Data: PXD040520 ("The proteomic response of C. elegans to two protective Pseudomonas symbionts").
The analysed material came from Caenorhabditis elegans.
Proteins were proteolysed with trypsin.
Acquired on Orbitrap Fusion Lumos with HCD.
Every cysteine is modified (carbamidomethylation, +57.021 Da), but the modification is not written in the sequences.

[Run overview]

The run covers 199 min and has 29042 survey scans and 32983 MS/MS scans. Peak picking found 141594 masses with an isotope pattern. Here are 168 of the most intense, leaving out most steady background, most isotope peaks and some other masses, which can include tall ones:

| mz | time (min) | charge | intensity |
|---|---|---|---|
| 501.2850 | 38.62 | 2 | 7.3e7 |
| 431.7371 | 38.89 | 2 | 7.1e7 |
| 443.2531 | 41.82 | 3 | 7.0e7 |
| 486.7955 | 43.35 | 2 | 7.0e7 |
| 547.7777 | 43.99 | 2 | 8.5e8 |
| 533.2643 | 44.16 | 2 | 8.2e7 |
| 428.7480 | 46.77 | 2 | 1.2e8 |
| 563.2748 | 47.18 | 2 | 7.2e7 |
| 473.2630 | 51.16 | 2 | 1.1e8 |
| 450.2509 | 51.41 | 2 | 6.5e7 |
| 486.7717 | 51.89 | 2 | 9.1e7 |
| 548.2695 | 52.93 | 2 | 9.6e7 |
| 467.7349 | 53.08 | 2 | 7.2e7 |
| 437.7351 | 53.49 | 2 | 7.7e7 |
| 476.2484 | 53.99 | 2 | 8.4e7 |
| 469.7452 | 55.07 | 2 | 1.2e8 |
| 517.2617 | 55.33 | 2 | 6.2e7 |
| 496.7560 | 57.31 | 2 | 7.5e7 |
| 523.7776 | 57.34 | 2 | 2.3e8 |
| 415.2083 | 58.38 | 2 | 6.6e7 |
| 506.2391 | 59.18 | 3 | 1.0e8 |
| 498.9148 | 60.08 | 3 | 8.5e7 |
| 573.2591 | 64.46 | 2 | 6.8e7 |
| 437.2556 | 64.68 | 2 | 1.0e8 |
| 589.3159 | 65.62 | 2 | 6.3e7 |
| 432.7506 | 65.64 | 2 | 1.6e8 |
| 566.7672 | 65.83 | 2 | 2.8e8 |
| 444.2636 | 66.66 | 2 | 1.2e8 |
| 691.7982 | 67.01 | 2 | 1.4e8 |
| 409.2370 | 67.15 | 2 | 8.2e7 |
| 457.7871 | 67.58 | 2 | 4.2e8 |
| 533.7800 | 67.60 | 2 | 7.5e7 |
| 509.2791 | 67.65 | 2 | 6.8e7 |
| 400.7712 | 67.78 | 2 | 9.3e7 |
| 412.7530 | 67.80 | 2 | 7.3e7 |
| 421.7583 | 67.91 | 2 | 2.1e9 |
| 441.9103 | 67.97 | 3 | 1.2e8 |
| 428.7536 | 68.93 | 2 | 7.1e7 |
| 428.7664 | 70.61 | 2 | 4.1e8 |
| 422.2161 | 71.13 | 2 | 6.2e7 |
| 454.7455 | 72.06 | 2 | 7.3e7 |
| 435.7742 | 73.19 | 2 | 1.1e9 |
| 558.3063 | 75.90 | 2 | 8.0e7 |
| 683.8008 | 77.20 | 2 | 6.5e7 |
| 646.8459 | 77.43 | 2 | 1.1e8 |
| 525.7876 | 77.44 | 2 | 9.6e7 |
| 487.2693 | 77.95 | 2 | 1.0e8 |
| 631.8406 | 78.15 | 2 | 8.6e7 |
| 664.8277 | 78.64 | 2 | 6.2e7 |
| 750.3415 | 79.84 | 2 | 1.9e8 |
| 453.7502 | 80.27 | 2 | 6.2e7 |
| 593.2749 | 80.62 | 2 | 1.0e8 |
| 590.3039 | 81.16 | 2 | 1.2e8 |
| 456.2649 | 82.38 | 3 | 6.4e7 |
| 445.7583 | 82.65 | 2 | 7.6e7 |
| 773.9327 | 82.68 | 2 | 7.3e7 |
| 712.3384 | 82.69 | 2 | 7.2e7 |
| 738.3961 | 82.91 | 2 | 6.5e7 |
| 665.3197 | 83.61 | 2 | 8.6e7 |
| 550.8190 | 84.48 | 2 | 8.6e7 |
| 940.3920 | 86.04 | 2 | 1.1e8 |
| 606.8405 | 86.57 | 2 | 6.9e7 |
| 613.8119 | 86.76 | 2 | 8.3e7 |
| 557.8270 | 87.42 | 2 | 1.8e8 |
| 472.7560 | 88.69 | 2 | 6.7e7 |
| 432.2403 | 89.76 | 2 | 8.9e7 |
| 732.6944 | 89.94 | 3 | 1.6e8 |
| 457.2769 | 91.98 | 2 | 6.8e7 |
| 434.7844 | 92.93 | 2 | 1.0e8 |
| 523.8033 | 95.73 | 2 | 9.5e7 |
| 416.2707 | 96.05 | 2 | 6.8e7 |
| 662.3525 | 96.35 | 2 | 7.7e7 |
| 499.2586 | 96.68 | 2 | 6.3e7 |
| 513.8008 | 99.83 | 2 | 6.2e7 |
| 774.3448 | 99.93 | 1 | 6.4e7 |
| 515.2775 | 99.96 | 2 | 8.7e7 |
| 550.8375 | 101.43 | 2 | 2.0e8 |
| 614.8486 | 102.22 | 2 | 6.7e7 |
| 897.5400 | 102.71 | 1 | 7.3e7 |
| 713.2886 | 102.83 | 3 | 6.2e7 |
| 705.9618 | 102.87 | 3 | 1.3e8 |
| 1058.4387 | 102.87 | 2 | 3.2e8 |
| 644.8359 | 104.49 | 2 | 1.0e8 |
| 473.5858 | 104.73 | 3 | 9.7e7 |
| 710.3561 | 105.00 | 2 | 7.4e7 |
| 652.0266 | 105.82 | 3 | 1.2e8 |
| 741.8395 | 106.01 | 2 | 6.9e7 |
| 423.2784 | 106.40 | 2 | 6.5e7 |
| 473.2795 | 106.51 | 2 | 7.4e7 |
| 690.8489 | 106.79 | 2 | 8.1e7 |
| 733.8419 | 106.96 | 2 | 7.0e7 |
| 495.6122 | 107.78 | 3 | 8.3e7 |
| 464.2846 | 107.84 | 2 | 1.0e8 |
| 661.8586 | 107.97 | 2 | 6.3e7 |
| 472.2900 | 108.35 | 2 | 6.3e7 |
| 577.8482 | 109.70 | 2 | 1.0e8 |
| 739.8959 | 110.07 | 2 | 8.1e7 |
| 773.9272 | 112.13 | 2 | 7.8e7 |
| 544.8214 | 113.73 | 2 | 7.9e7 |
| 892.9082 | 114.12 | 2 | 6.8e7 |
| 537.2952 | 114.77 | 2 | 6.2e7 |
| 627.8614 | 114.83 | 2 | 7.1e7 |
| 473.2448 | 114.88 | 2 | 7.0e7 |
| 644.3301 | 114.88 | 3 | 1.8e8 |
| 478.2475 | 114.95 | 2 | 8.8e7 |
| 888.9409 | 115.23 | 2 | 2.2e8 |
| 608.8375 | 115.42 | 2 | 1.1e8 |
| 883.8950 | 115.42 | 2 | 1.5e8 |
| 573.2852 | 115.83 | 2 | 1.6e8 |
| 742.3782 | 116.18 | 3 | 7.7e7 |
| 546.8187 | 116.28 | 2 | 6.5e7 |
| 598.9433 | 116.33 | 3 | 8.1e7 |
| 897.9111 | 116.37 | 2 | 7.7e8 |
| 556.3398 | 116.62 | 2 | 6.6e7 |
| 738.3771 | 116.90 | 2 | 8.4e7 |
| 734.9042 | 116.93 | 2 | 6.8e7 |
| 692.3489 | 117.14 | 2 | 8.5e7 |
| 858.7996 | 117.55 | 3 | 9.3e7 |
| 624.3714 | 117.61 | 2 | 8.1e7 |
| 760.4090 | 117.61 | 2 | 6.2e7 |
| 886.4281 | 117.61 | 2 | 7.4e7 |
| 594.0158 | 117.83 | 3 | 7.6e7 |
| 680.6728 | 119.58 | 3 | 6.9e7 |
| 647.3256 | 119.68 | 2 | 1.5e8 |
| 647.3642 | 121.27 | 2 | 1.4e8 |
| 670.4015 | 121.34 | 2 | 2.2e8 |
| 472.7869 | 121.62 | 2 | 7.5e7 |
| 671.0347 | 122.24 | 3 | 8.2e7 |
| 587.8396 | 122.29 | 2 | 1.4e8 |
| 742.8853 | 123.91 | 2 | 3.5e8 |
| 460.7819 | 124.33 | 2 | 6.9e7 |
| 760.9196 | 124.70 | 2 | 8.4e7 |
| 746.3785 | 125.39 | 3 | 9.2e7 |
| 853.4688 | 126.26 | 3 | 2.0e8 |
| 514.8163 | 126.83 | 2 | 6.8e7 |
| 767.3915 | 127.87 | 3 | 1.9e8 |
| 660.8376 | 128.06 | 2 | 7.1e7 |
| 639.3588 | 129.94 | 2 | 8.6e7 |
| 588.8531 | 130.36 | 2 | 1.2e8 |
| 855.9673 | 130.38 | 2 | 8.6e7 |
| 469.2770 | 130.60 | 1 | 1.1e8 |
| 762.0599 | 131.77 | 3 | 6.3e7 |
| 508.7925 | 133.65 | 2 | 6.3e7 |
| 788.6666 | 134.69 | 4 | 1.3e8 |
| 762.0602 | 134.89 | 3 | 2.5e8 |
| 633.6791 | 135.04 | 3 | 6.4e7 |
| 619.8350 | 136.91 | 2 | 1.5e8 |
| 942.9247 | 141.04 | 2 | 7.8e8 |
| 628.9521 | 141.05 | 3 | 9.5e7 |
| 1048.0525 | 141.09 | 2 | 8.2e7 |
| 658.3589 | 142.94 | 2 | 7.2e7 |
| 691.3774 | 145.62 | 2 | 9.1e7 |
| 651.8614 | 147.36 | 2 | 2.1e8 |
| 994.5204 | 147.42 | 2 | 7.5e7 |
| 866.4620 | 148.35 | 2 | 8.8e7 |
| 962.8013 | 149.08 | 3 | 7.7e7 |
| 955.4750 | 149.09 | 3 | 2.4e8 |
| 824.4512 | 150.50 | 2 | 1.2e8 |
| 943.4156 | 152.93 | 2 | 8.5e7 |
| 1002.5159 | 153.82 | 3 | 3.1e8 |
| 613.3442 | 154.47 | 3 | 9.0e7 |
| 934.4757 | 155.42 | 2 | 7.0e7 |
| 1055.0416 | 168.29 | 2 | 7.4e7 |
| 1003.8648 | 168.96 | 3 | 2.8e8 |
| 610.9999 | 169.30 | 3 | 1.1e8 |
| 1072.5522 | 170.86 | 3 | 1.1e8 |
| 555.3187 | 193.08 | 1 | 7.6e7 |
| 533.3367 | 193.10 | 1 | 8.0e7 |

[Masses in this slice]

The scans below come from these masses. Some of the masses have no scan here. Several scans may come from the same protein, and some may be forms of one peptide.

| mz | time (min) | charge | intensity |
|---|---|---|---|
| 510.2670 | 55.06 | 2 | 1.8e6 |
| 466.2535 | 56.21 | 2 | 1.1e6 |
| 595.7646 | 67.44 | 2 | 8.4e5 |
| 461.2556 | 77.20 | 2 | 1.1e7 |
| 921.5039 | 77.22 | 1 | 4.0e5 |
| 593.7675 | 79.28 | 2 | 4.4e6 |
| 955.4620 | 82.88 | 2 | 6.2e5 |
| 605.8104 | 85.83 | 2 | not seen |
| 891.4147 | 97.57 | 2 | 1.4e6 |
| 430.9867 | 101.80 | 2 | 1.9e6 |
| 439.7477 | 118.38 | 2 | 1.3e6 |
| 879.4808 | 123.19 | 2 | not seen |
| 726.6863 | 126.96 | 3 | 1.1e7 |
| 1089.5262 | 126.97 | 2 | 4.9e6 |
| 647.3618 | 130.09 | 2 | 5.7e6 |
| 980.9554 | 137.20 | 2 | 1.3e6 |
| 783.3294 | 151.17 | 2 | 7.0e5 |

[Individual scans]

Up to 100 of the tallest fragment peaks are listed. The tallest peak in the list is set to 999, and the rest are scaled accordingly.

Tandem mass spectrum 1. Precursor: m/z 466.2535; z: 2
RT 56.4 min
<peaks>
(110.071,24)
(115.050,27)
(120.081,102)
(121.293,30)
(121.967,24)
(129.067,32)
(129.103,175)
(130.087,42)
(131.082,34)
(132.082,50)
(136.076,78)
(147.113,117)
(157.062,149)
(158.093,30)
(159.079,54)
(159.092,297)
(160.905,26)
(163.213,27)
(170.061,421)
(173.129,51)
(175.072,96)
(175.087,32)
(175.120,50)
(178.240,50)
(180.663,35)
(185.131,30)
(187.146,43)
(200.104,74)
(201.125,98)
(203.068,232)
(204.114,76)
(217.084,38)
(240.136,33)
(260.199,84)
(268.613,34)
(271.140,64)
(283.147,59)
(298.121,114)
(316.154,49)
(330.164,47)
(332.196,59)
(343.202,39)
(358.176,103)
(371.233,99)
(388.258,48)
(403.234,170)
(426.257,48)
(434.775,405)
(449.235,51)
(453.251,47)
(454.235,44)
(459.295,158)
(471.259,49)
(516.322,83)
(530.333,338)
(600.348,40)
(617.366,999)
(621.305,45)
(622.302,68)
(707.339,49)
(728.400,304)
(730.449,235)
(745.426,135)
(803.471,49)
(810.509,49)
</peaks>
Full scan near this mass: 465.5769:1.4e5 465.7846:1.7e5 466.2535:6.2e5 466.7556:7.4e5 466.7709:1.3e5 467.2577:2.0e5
Marked peaks: y1 +K = 147.113 | y3 +GQ = 332.196 | y4 +A = 403.234 | y5 +L = 516.322 | y6 +T = 617.366 | y7 +Q = 745.426 | y1-H2O = 129.103 | y1-NH3 = 130.087 | y7-NH3 = 728.400 | b2-NH3 = 298.121 | internal QTL = 343.202 | imm W = 159.092
Sequences that fit:
- WQTLAGQK (prob. 0.99)
Protein: C-type lectin domain-containing protein (clec-85, Q95XX2)
Another precursor seems to contribute: SDLSAAQLK, charge 2, m/z 466.76; its peaks: b2 = 203.068 | y2 = 260.199 | b3 = 316.154 | y3 = 388.258 | y4 = 459.295 | y5 = 530.333 | y7 = 730.449

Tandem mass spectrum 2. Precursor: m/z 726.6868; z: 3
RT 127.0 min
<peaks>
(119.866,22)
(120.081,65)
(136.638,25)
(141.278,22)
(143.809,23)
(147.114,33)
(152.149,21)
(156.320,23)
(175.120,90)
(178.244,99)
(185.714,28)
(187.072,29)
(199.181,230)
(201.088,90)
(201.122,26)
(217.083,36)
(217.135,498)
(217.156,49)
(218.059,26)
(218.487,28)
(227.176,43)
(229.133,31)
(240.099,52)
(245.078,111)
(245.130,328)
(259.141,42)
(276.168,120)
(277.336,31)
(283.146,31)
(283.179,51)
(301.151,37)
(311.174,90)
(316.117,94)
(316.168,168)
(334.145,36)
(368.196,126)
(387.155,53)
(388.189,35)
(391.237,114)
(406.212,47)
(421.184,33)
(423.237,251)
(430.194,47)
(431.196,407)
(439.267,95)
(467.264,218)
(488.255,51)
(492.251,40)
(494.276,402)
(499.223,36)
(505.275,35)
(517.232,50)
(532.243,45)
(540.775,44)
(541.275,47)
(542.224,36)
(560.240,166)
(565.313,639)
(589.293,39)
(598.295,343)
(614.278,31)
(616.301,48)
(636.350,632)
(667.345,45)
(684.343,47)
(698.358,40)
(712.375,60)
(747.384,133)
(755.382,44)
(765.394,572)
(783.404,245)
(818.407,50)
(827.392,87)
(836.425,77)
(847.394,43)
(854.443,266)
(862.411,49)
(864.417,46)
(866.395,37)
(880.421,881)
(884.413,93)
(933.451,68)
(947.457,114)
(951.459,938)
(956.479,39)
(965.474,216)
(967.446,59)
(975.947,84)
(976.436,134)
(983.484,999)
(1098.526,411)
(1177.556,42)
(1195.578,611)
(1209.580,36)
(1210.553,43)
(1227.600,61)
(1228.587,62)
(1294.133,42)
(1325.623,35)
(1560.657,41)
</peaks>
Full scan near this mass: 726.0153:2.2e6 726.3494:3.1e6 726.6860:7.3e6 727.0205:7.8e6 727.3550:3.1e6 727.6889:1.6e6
Marked peaks: y1 +R = 175.120 | y2 +T = 276.168 | y3 +F = 423.237 | y4 +A = 494.276 | y5 +A = 565.313 | y6 +A = 636.350 | y7 +E = 765.394 | y8 +D = 880.421 | y9 +A = 951.459 | y10 +F = 1098.526 | y11 +P = 1195.578 | y11²⁺ = 598.295 | b4 = 311.174 | b5 +G = 368.196 | b6 +V = 467.264 | b10 = 783.404 | b11 +A = 854.443 | b12 +E = 983.484 | b14 +PF = 1227.600 | y2-NH3 = 259.141 | y3-NH3 = 406.212 | y7-H2O = 747.384 | y8-H2O = 862.411 | y9-H2O = 933.451 | y11-H2O²⁺ = 589.293 | y17-H2O²⁺ = 847.394 | b11-H2O = 836.425 | b12-H2O = 965.474 | a4 = 283.179 | a6 = 439.267 | internal AD = 187.072 | internal AE = 201.088 | internal DE-CO = 217.083 | internal PF-CO = 217.135 | internal DE = 245.078 | internal PF = 245.130 | internal GGVS = 301.151 | internal ADE = 316.117 | internal PFA = 316.168 | internal ADEA = 387.155 | internal PFAD = 431.196 | internal PFADE = 560.240 | imm F = 120.081
Sequences that fit:
- VGPGGVSTGAAEPFADEAAAFTR (prob. 0.99)
Protein: Staphylococcal nuclease domain-containing protein 1 (tsn-1, Q19328)

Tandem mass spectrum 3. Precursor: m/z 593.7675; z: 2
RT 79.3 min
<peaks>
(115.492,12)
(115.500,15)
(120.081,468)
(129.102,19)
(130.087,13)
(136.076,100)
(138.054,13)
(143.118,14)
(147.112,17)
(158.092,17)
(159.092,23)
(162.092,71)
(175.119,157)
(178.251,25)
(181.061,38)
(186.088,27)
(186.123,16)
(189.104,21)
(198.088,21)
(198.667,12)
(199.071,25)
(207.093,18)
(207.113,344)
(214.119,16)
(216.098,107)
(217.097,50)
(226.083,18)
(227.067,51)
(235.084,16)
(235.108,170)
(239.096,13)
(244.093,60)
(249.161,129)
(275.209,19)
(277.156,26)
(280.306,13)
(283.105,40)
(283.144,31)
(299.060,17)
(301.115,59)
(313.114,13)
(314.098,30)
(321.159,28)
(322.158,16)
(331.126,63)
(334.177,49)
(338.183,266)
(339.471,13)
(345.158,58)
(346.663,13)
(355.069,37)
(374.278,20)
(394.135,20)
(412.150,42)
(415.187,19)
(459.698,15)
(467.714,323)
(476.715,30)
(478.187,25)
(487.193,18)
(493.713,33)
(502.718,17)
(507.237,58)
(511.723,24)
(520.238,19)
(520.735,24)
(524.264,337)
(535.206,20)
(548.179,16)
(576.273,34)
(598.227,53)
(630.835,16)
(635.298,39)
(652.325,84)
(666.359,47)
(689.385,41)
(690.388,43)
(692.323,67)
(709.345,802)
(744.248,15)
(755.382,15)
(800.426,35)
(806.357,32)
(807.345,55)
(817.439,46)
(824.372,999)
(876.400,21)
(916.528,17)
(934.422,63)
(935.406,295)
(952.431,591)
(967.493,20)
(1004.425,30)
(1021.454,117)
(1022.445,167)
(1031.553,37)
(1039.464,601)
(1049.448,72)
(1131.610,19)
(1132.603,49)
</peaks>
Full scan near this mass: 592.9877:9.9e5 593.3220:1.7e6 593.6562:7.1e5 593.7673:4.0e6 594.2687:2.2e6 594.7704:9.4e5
Marked peaks: y1 +R = 175.119 | y2 +Y = 338.183 | y3 +W = 524.264 | y4 +Q = 652.325 | y5 +G = 709.345 | y6 +D = 824.372 | y7 +Q = 952.431 | y7²⁺ = 476.715 | y8 +S = 1039.464 | y8²⁺ = 520.238 | b2 +FS = 235.108 | y1-NH3 = 158.092 | y2-NH3 = 321.159 | y3-NH3 = 507.237 | y4-NH3 = 635.298 | y5-NH3 = 692.323 | y5-NH3²⁺ = 346.663 | y6-H2O = 806.357 | y6-NH3 = 807.345 | y7-H2O = 934.422 | y7-NH3 = 935.406 | y7-H2O²⁺ = 467.714 | y8-H2O = 1021.454 | y8-NH3 = 1022.445 | y8-NH3²⁺ = 511.723 | b2-H2O = 217.097 | b3-H2O = 345.158 | a2 = 207.113 | internal GQ = 186.088 | internal SQ-H2O = 198.088 | internal SQ = 216.098 | internal QD = 244.093 | internal QDG = 301.115 | internal SQD-H2O = 313.114 | internal SQD = 331.126 | internal DGQW = 487.193 | imm F = 120.081 | imm Y = 136.076 | imm W = 159.092 | y8²⁺ 13C = 520.735
Sequences that fit:
- FSQDGQWYR (prob. 0.99)
Protein: Staphylococcal nuclease domain-containing protein 1 (tsn-1, Q19328)
Another precursor seems to contribute: LYGIAGATNVQGEEVKK, charge 3, m/z 592.99; its peaks: y1 = 147.112 | y2 = 275.209 | b2 = 277.156 | b3 = 334.177 | y3 = 374.278 | y6 = 689.385 | y7 = 817.439 | y10 = 1131.610

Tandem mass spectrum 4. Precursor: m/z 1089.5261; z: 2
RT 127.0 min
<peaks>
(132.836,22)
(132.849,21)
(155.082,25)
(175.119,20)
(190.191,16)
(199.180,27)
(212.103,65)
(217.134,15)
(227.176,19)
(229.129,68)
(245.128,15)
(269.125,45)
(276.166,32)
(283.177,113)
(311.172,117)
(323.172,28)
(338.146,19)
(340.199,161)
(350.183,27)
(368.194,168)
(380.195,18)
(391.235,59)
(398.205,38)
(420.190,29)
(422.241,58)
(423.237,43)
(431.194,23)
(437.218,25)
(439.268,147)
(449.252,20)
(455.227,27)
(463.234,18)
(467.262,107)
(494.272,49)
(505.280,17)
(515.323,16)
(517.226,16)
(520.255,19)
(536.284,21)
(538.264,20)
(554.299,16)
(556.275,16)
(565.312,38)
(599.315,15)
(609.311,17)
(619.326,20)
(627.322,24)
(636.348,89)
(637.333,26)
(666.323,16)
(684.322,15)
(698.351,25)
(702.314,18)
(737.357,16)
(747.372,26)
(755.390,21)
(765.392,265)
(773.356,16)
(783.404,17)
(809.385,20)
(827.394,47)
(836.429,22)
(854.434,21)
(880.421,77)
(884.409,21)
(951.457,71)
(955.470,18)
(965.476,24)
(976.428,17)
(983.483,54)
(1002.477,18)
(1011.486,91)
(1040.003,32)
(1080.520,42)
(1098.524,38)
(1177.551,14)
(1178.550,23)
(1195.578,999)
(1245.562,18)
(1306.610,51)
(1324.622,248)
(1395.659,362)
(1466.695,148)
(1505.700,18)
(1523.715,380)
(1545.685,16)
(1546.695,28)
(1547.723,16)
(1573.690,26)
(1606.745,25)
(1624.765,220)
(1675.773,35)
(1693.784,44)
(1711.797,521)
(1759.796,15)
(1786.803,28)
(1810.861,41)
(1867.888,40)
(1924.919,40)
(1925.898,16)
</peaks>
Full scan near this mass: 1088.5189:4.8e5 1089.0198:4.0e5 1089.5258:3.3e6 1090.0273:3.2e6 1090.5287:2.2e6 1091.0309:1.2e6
The same neutral mass as scan 2, at another charge and at about the same time. Shared peaks include scan 2's y4, y5, y6, y7, y8, y9, y10 and y11.
Marked peaks: y1 +R = 175.119 | y2 +T = 276.166 | y3 +F = 423.237 | y4 +A = 494.272 | y5 +A = 565.312 | y6 +A = 636.348 | y7 +E = 765.392 | y8 +D = 880.421 | y9 +A = 951.457 | y10 +F = 1098.524 | y11 +P = 1195.578 | y12 +E = 1324.622 | y13 +A = 1395.659 | y14 +A = 1466.695 | y15 +G = 1523.715 | y16 +T = 1624.765 | y17 +S = 1711.797 | y18 +V = 1810.861 | y19 +G = 1867.888 | y20 +G = 1924.919 | y21²⁺ +P = 1011.486 | y22²⁺ +G = 1040.003 | b4 = 311.172 | b5 +G = 368.194 | b6 +V = 467.262 | b7 +S = 554.299 | b10 +TGA = 783.404 | b11 +A = 854.434 | b12 +E = 983.483 | y6-NH3 = 619.326 | y11-NH3 = 1178.550 | y12-H2O = 1306.610 | y15-H2O = 1505.700 | y16-H2O = 1606.745 | y17-H2O = 1693.784 | y21-H2O²⁺ = 1002.477 | b5-H2O = 350.183 | b6-H2O = 449.252 | b7-H2O = 536.284 | b8-H2O = 637.333 | b11-H2O = 836.429 | b12-H2O = 965.476 | a4 = 283.177 | a5 = 340.199 | a6 = 439.268 | internal GP = 155.082 | internal GPG = 212.103 | internal PF-CO = 217.134 | internal PF = 245.128 | internal GPGG = 269.125 | internal PGGVS = 398.205 | internal PFAD = 431.194
Sequences that fit:
- VGPGGVSTGAAEPFADEAAAFTR (prob. 0.99)
Protein: Staphylococcal nuclease domain-containing protein 1 (tsn-1, Q19328)

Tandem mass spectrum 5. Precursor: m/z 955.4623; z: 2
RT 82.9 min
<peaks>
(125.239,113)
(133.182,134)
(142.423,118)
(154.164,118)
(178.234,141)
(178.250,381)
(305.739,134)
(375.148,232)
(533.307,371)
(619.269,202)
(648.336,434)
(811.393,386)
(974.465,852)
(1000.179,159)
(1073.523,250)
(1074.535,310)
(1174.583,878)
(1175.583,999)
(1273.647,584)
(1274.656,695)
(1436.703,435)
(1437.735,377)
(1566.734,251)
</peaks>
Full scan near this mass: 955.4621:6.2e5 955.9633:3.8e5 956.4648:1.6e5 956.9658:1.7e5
Marked peaks: y5 = 533.307 | y6 +D = 648.336 | y7 +Y = 811.393 | y8 +Y = 974.465 | y9 +V = 1073.523 | y10 +T = 1174.583 | y11 +V = 1273.647 | y12 +Y = 1436.703 | b6-H2O = 619.269 | y9 13C = 1074.535 | y10 13C = 1175.583 | y11 13C = 1274.656
Sequences that fit:
- VGTSEYVTVYYDSGNKK (prob. 0.99)
Protein: Staphylococcal nuclease domain-containing protein 1 (tsn-1, Q19328)

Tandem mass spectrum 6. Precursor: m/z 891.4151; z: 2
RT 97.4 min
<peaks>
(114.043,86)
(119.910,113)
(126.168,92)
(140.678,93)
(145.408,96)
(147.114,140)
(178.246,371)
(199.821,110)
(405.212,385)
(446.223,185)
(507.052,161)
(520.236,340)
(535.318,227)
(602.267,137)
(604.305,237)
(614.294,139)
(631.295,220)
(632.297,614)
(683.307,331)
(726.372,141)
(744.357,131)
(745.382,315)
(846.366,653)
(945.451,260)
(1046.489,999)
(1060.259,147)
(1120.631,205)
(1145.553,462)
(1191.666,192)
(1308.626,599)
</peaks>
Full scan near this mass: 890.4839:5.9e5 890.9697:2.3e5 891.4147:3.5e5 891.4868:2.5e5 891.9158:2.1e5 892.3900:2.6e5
Relative to scan 5, the neutral mass is about 128.09 Da lighter. Shifted by that mass: that scan's y5 to 405.212 (y4 here), y6 to 520.236 (y5 here), y7 to 683.307 (y6 here), y8 to 846.366 (y7 here), y10 to 1046.489 (y9 here).
Marked peaks: y1 +K = 147.114 | y4 +SGN = 405.212 | y5 +D = 520.236 | y6 +Y = 683.307 | y7 +Y = 846.366 | y8 +V = 945.451 | y9 +T = 1046.489 | y10 +V = 1145.553 | y11 +Y = 1308.626
Sequences that fit:
- VGTSEYVTVYYDSGNK (prob. 0.99)
Protein: Staphylococcal nuclease domain-containing protein 1 (tsn-1, Q19328)

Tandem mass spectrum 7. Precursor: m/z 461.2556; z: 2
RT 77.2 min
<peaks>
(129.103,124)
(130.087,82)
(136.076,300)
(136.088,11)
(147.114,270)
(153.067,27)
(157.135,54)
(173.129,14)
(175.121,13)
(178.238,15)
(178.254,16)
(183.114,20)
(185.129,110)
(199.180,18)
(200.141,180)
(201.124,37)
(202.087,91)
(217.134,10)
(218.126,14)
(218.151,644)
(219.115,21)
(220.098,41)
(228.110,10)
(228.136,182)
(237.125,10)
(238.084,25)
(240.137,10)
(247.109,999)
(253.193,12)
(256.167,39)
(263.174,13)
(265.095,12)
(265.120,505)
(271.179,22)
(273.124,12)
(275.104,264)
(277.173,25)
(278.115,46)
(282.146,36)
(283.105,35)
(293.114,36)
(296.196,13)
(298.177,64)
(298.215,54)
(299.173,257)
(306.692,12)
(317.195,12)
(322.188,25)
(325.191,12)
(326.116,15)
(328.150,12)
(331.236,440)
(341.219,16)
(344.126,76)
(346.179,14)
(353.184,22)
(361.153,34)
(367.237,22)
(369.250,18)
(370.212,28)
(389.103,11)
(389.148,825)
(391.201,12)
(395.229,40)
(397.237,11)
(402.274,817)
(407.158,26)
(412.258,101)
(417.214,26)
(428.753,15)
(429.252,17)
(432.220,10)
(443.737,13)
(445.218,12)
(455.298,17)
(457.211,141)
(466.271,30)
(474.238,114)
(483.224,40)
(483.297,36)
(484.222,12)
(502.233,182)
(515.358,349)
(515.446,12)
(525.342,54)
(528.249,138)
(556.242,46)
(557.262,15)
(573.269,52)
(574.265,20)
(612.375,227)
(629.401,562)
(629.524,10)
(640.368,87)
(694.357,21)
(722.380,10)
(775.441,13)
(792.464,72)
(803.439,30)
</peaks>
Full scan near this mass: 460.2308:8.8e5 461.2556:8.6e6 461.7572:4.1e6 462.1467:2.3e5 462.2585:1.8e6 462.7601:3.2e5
Marked peaks: y1 +K = 147.114 | y2 +A = 218.151 | y3 +L = 331.236 | y4 +A = 402.274 | y5 +L = 515.358 | y6 +N = 629.401 | y7 +Y = 792.464 | b2 +EY = 293.114 | b3 +N = 407.158 | y1-H2O = 129.103 | y1-NH3 = 130.087 | y2-H2O = 200.141 | y2-NH3 = 201.124 | y6-NH3 = 612.375 | y6-NH3²⁺ = 306.692 | y7-NH3 = 775.441 | b2-H2O = 275.104 | b3-H2O = 389.148 | b4-H2O = 502.233 | b5-H2O = 573.269 | a2 = 265.120 | internal LA-CO = 157.135 | internal LA = 185.129 | internal NL = 228.136 | internal ALA = 256.167 | internal YN = 278.115 | internal LAL = 298.215 | internal NLA = 299.173 | internal LALA = 369.250 | internal YNL = 391.201 | internal NLAL = 412.258 | imm Y = 136.076
Sequences that fit:
- EYNLALAK (prob. 0.99)
Protein: Staphylococcal nuclease domain-containing protein 1 (tsn-1, Q19328)

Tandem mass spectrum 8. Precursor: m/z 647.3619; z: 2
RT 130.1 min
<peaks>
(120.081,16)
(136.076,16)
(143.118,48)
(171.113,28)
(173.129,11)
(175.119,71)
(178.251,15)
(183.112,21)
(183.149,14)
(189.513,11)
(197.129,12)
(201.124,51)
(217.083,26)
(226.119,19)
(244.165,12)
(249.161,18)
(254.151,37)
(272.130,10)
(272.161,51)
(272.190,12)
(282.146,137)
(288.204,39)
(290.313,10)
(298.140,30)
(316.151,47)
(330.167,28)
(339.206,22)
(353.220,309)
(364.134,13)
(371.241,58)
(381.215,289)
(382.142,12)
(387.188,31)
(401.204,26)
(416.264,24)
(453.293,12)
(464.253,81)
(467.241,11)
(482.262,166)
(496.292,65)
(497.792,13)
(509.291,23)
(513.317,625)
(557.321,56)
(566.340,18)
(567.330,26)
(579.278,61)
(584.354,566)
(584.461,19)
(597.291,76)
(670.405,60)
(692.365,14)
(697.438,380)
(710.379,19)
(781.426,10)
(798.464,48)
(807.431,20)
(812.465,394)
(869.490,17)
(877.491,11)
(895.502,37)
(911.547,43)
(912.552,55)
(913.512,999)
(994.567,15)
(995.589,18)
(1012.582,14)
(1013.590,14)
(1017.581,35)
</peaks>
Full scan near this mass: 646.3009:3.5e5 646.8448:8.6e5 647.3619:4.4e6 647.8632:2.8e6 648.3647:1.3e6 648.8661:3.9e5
Marked peaks: y1 +R = 175.119 | y2 +L = 288.204 | y4 +GA = 416.264 | y5 +P = 513.317 | y6 +A = 584.354 | y7 +I = 697.438 | y8 +D = 812.465 | y9 +T = 913.512 | y10 +V = 1012.582 | b3 +(pyro)-QVA = 282.146 | b4 +V = 381.215 | b5 +T = 482.262 | b6 +D = 597.291 | b7 +I = 710.379 | y5-NH3 = 496.292 | y6-NH3 = 567.330 | y9-H2O = 895.502 | y10-H2O = 994.567 | y10-H2O²⁺ = 497.792 | b5-H2O = 464.253 | b6-H2O = 579.278 | b7-H2O = 692.365 | a2 = 183.112 | a3 = 254.151 | a4 = 353.220 | internal VA-CO = 143.118 | internal VA = 171.113 | internal VT-CO = 173.129 | internal VT = 201.124 | internal TD = 217.083 | internal APG = 226.119 | internal AVT = 272.161 | internal VTD-H2O = 298.140 | internal VTD = 316.151 | internal TDI = 330.167 | internal IAPG = 339.206 | internal AVTD = 387.188 | internal TDIA = 401.204 | y10 13C = 1013.590
Sequences that fit:
- (pyro)-QVAVTDIAPGALR (prob. 0.99)
Protein: Staphylococcal nuclease domain-containing protein 1 (tsn-1, Q19328)

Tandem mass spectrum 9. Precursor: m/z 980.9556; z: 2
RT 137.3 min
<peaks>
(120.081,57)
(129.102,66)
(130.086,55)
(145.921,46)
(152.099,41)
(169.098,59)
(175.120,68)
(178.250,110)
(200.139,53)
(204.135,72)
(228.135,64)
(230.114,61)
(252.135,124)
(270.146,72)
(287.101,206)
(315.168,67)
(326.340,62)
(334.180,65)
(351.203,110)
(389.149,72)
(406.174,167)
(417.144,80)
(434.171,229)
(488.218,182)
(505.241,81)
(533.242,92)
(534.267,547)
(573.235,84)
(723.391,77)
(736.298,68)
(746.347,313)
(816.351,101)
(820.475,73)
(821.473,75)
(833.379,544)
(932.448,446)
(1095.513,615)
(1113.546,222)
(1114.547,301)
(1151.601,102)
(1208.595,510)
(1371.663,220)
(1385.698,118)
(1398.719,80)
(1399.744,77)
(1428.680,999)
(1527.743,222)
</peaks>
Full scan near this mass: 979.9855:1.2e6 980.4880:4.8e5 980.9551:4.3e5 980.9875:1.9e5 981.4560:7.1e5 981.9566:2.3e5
Marked peaks: y1 +R = 175.120 | y5 = 534.267 | y7 +PD = 746.347 | y8 +S = 833.379 | y9 +V = 932.448 | y10 +Y = 1095.513 | y11 +L = 1208.595 | y12 +Y = 1371.663 | y13 +G = 1428.680 | y14 +V = 1527.743 | b3 +N(deam)GN = 287.101 | b4 +F = 434.171 | b5 +V = 533.242 | y8-NH3 = 816.351 | b4-NH3 = 417.144 | b6-NH3 = 573.235 | b7-NH3 = 736.298 | a4 = 406.174 | a5 = 505.241 | internal GYL = 334.180 | imm F = 120.081
Sequences that fit:
- N(deam)GNFVGYLYVSPDGNTSR (prob. 0.55)
- NGN(deam)FVGYLYVSPDGNTSR (prob. 0.35)
Protein: Staphylococcal nuclease domain-containing protein 1 (tsn-1, Q19328)

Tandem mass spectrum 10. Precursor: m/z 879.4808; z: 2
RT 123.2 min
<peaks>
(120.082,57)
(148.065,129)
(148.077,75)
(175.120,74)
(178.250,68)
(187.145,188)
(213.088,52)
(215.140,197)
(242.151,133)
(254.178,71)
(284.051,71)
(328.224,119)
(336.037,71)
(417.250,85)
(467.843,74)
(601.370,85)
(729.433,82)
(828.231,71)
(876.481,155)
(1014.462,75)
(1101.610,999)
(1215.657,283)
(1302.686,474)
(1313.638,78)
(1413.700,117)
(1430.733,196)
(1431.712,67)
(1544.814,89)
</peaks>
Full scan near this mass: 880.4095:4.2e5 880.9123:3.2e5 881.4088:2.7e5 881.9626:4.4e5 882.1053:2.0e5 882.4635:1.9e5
Marked peaks: y1 +R = 175.120 | y3 +IE = 417.250 | y5 +AL = 601.370 | y6 +Q = 729.433 | y9 +PQF = 1101.610 | y10 +N = 1215.657 | y11 +S = 1302.686 | y12 +Q = 1430.733 | b2 +TI = 215.140 | b3 +I = 328.224 | y12-NH3 = 1413.700 | a2 = 187.145 | internal IQ = 242.151 | imm F = 120.082
Sequences that fit:
- TIIQSNPQFQALIER (prob. 0.99)
Protein: Ubiquilin (ubql-1, G5EFF7)

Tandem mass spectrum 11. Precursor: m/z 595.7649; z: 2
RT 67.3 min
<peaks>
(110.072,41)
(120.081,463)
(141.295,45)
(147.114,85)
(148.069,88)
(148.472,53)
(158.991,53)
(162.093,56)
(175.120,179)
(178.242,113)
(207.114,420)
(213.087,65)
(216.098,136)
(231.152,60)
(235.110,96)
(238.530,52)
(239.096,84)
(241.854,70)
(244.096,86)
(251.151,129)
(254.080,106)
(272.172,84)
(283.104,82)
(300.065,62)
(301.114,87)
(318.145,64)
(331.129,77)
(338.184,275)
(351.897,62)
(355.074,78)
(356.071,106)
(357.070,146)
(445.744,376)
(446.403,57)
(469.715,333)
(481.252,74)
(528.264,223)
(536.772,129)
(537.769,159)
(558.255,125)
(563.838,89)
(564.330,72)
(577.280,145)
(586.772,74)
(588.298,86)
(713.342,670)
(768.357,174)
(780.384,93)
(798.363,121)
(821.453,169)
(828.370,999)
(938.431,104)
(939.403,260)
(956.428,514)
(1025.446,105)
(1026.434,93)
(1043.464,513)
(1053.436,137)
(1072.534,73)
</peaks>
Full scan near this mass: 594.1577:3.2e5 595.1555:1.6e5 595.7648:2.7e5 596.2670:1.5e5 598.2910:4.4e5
Compared with scan 3, the neutral mass is about 3.99 Da heavier. Recurring here: that scan's b2, y1 and y2. Shifted by that mass: that scan's y3 to 528.264, y5 to 713.342, y6 to 828.370, y7 to 956.428, y8 to 1043.464.
Marked peaks: y1 +R = 175.120 | y2 +Y = 338.184 | y3 +W(kyn) = 528.264 | y5 +GQ = 713.342 | y6 +D = 828.370 | y7 +Q = 956.428 | y8 +S = 1043.464 | b2 +FS = 235.110 | y7-NH3 = 939.403 | y7-H2O²⁺ = 469.715 | y8-H2O = 1025.446 | y8-NH3 = 1026.434 | a2 = 207.114 | internal SQ = 216.098 | internal QD = 244.096 | internal QDG = 301.114 | internal SQD = 331.129 | imm F = 120.081
Sequences that fit:
- FSQDGQW(kyn)YR (prob. 0.90)
Protein: Staphylococcal nuclease domain-containing protein 1 (tsn-1, Q19328)

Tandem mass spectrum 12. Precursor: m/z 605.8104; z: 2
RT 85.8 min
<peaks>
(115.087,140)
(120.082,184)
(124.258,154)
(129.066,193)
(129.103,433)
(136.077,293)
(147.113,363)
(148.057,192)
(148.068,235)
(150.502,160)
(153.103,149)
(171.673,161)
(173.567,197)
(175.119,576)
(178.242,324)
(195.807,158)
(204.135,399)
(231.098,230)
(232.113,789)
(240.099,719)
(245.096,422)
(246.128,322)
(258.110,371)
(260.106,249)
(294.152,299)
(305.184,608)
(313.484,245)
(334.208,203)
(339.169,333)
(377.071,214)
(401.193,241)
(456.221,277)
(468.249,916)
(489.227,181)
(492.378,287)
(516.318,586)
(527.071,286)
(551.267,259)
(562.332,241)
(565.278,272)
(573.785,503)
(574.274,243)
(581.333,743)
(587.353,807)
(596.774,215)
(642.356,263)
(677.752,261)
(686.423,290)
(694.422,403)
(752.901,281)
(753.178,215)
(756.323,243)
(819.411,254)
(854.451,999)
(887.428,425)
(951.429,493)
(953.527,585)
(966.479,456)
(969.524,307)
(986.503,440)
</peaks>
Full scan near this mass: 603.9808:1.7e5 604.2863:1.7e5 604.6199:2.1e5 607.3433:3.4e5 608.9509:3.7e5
Marked peaks: y1 +K = 147.113 | y2 +G = 204.135 | y3 +T = 305.184 | y4 +Y = 468.249 | y5 +I = 581.333 | y6 +I = 694.422 | y7 +C = 854.451 | y8 +V = 953.527 | b2 +EQ = 258.110 | y1-H2O = 129.103 | b2-H2O = 240.099 | b3-H2O = 339.169 | imm Y = 136.077
Sequences that fit:
- EQVCIIYTGK (prob. 0.99)
Protein: Ubiquilin (ubql-1, G5EFF7)

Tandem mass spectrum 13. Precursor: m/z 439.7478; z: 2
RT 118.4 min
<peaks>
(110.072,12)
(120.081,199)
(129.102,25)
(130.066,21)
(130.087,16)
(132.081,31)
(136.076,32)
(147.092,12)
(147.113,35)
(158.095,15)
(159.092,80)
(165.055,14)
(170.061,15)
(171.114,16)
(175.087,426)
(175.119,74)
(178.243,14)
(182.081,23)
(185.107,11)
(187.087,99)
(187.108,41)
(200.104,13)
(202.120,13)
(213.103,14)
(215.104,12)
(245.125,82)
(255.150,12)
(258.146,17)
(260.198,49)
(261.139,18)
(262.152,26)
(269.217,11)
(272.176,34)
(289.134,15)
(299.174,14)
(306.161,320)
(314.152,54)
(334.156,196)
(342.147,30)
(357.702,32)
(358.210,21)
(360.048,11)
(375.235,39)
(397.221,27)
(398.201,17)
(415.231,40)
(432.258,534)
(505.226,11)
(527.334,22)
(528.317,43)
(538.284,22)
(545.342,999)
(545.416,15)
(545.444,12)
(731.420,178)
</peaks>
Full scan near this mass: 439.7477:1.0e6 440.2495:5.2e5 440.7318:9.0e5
Marked peaks: y1 +R = 175.119 | y2 +S = 262.152 | y3 +L = 375.235 | y4 +G = 432.258 | y5 +I = 545.342 | y6 +W = 731.420 | b2 +FW = 334.156 | y1-NH3 = 158.095 | y2-NH3 = 245.125 | y3-NH3 = 358.210 | y4-NH3 = 415.231 | y5-H2O = 527.334 | y5-NH3 = 528.317 | y6-NH3²⁺ = 357.702 | a2 = 306.161 | internal IG = 171.114 | internal GLS = 258.146 | imm F = 120.081 | imm W = 159.092
Sequences that fit:
- FWIGLSR (prob. 0.99)
Protein: C-type lectin domain-containing protein (clec-85, Q95XX2)

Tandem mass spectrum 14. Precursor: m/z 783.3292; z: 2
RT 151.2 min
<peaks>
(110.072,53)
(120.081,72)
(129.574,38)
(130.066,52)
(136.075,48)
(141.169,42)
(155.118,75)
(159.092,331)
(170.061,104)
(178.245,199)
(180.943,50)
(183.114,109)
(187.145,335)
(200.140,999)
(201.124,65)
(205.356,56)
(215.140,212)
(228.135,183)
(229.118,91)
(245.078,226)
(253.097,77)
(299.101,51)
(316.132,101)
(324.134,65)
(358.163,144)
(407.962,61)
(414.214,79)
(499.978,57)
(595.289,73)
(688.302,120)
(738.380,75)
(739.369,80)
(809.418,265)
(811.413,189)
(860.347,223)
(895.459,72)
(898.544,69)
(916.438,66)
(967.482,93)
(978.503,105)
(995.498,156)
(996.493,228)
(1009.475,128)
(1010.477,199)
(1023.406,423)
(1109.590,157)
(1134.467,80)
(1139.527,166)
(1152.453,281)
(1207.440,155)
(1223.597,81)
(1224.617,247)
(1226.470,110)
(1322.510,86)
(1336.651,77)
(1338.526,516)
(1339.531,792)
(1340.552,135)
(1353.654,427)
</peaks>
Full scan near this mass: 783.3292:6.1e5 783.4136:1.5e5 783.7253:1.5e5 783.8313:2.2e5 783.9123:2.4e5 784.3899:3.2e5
Marked peaks: y6 = 688.302 | y8 +GD = 860.347 | y9 +Y = 1023.406 | y10 +E = 1152.453 | y11 +W = 1338.526 | b2 +NI = 228.135 | b3 +W = 414.214 | a2 = 200.140 | imm F = 120.081 | imm Y = 136.075 | imm W = 159.092 | y11 13C = 1339.531
Sequences that fit:
- NIWEYGDFTGNDI, carrying a sodium ion in place of a proton (+21.982 Da) at an undetermined site (prob. 0.40)
- other (prob. 0.60)
Protein: Staphylococcal nuclease domain-containing protein 1 (tsn-1, Q19328), if the peptide is right

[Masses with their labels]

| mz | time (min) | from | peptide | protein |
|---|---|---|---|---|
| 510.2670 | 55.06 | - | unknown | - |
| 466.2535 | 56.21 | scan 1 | WQTLAGQK | clec-85 |
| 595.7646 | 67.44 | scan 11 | FSQDGQW(kyn)YR | tsn-1 |
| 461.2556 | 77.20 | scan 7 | EYNLALAK | tsn-1 |
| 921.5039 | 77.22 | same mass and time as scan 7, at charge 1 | EYNLALAK | tsn-1 |
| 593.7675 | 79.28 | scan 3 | FSQDGQWYR | tsn-1 |
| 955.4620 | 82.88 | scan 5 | VGTSEYVTVYYDSGNKK | tsn-1 |
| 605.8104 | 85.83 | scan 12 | EQVCIIYTGK | ubql-1 |
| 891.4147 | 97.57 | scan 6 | VGTSEYVTVYYDSGNK | tsn-1 |
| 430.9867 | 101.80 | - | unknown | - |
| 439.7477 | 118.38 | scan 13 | FWIGLSR | clec-85 |
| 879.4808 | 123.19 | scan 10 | TIIQSNPQFQALIER | ubql-1 |
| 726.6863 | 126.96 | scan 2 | VGPGGVSTGAAEPFADEAAAFTR | tsn-1 |
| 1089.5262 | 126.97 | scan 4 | VGPGGVSTGAAEPFADEAAAFTR | tsn-1 |
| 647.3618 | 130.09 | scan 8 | (pyro)-QVAVTDIAPGALR | tsn-1 |
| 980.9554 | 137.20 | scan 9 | N(deam)GNFVGYLYVSPDGNTSR (site uncertain) | tsn-1 |
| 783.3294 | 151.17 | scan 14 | NIWEYGDFTGNDI, carrying a sodium ion in place of a proton (+21.982 Da) at an undetermined site (only a guess) | tsn-1, if the peptide is right |

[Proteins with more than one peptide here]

- Scans 1 and 13: 2 peptides of C-type lectin domain-containing protein (clec-85, Q95XX2). These scans cover residues 79-85 and 125-132 of its 280 residues.
- Scans 2, 3, 4, 5, 6, 7, 8, 9 and 11: 7 peptides of Staphylococcal nuclease domain-containing protein 1 (tsn-1, Q19328). These scans cover residues 565-587, 605-622, 694-706, 751-759, 804-811 and 843-859 of its 914 residues. Scan 14 may belong here too.
- Scans 10 and 12: 2 peptides of Ubiquilin (ubql-1, G5EFF7). These scans cover residues 46-55 and 156-170 of its 502 residues.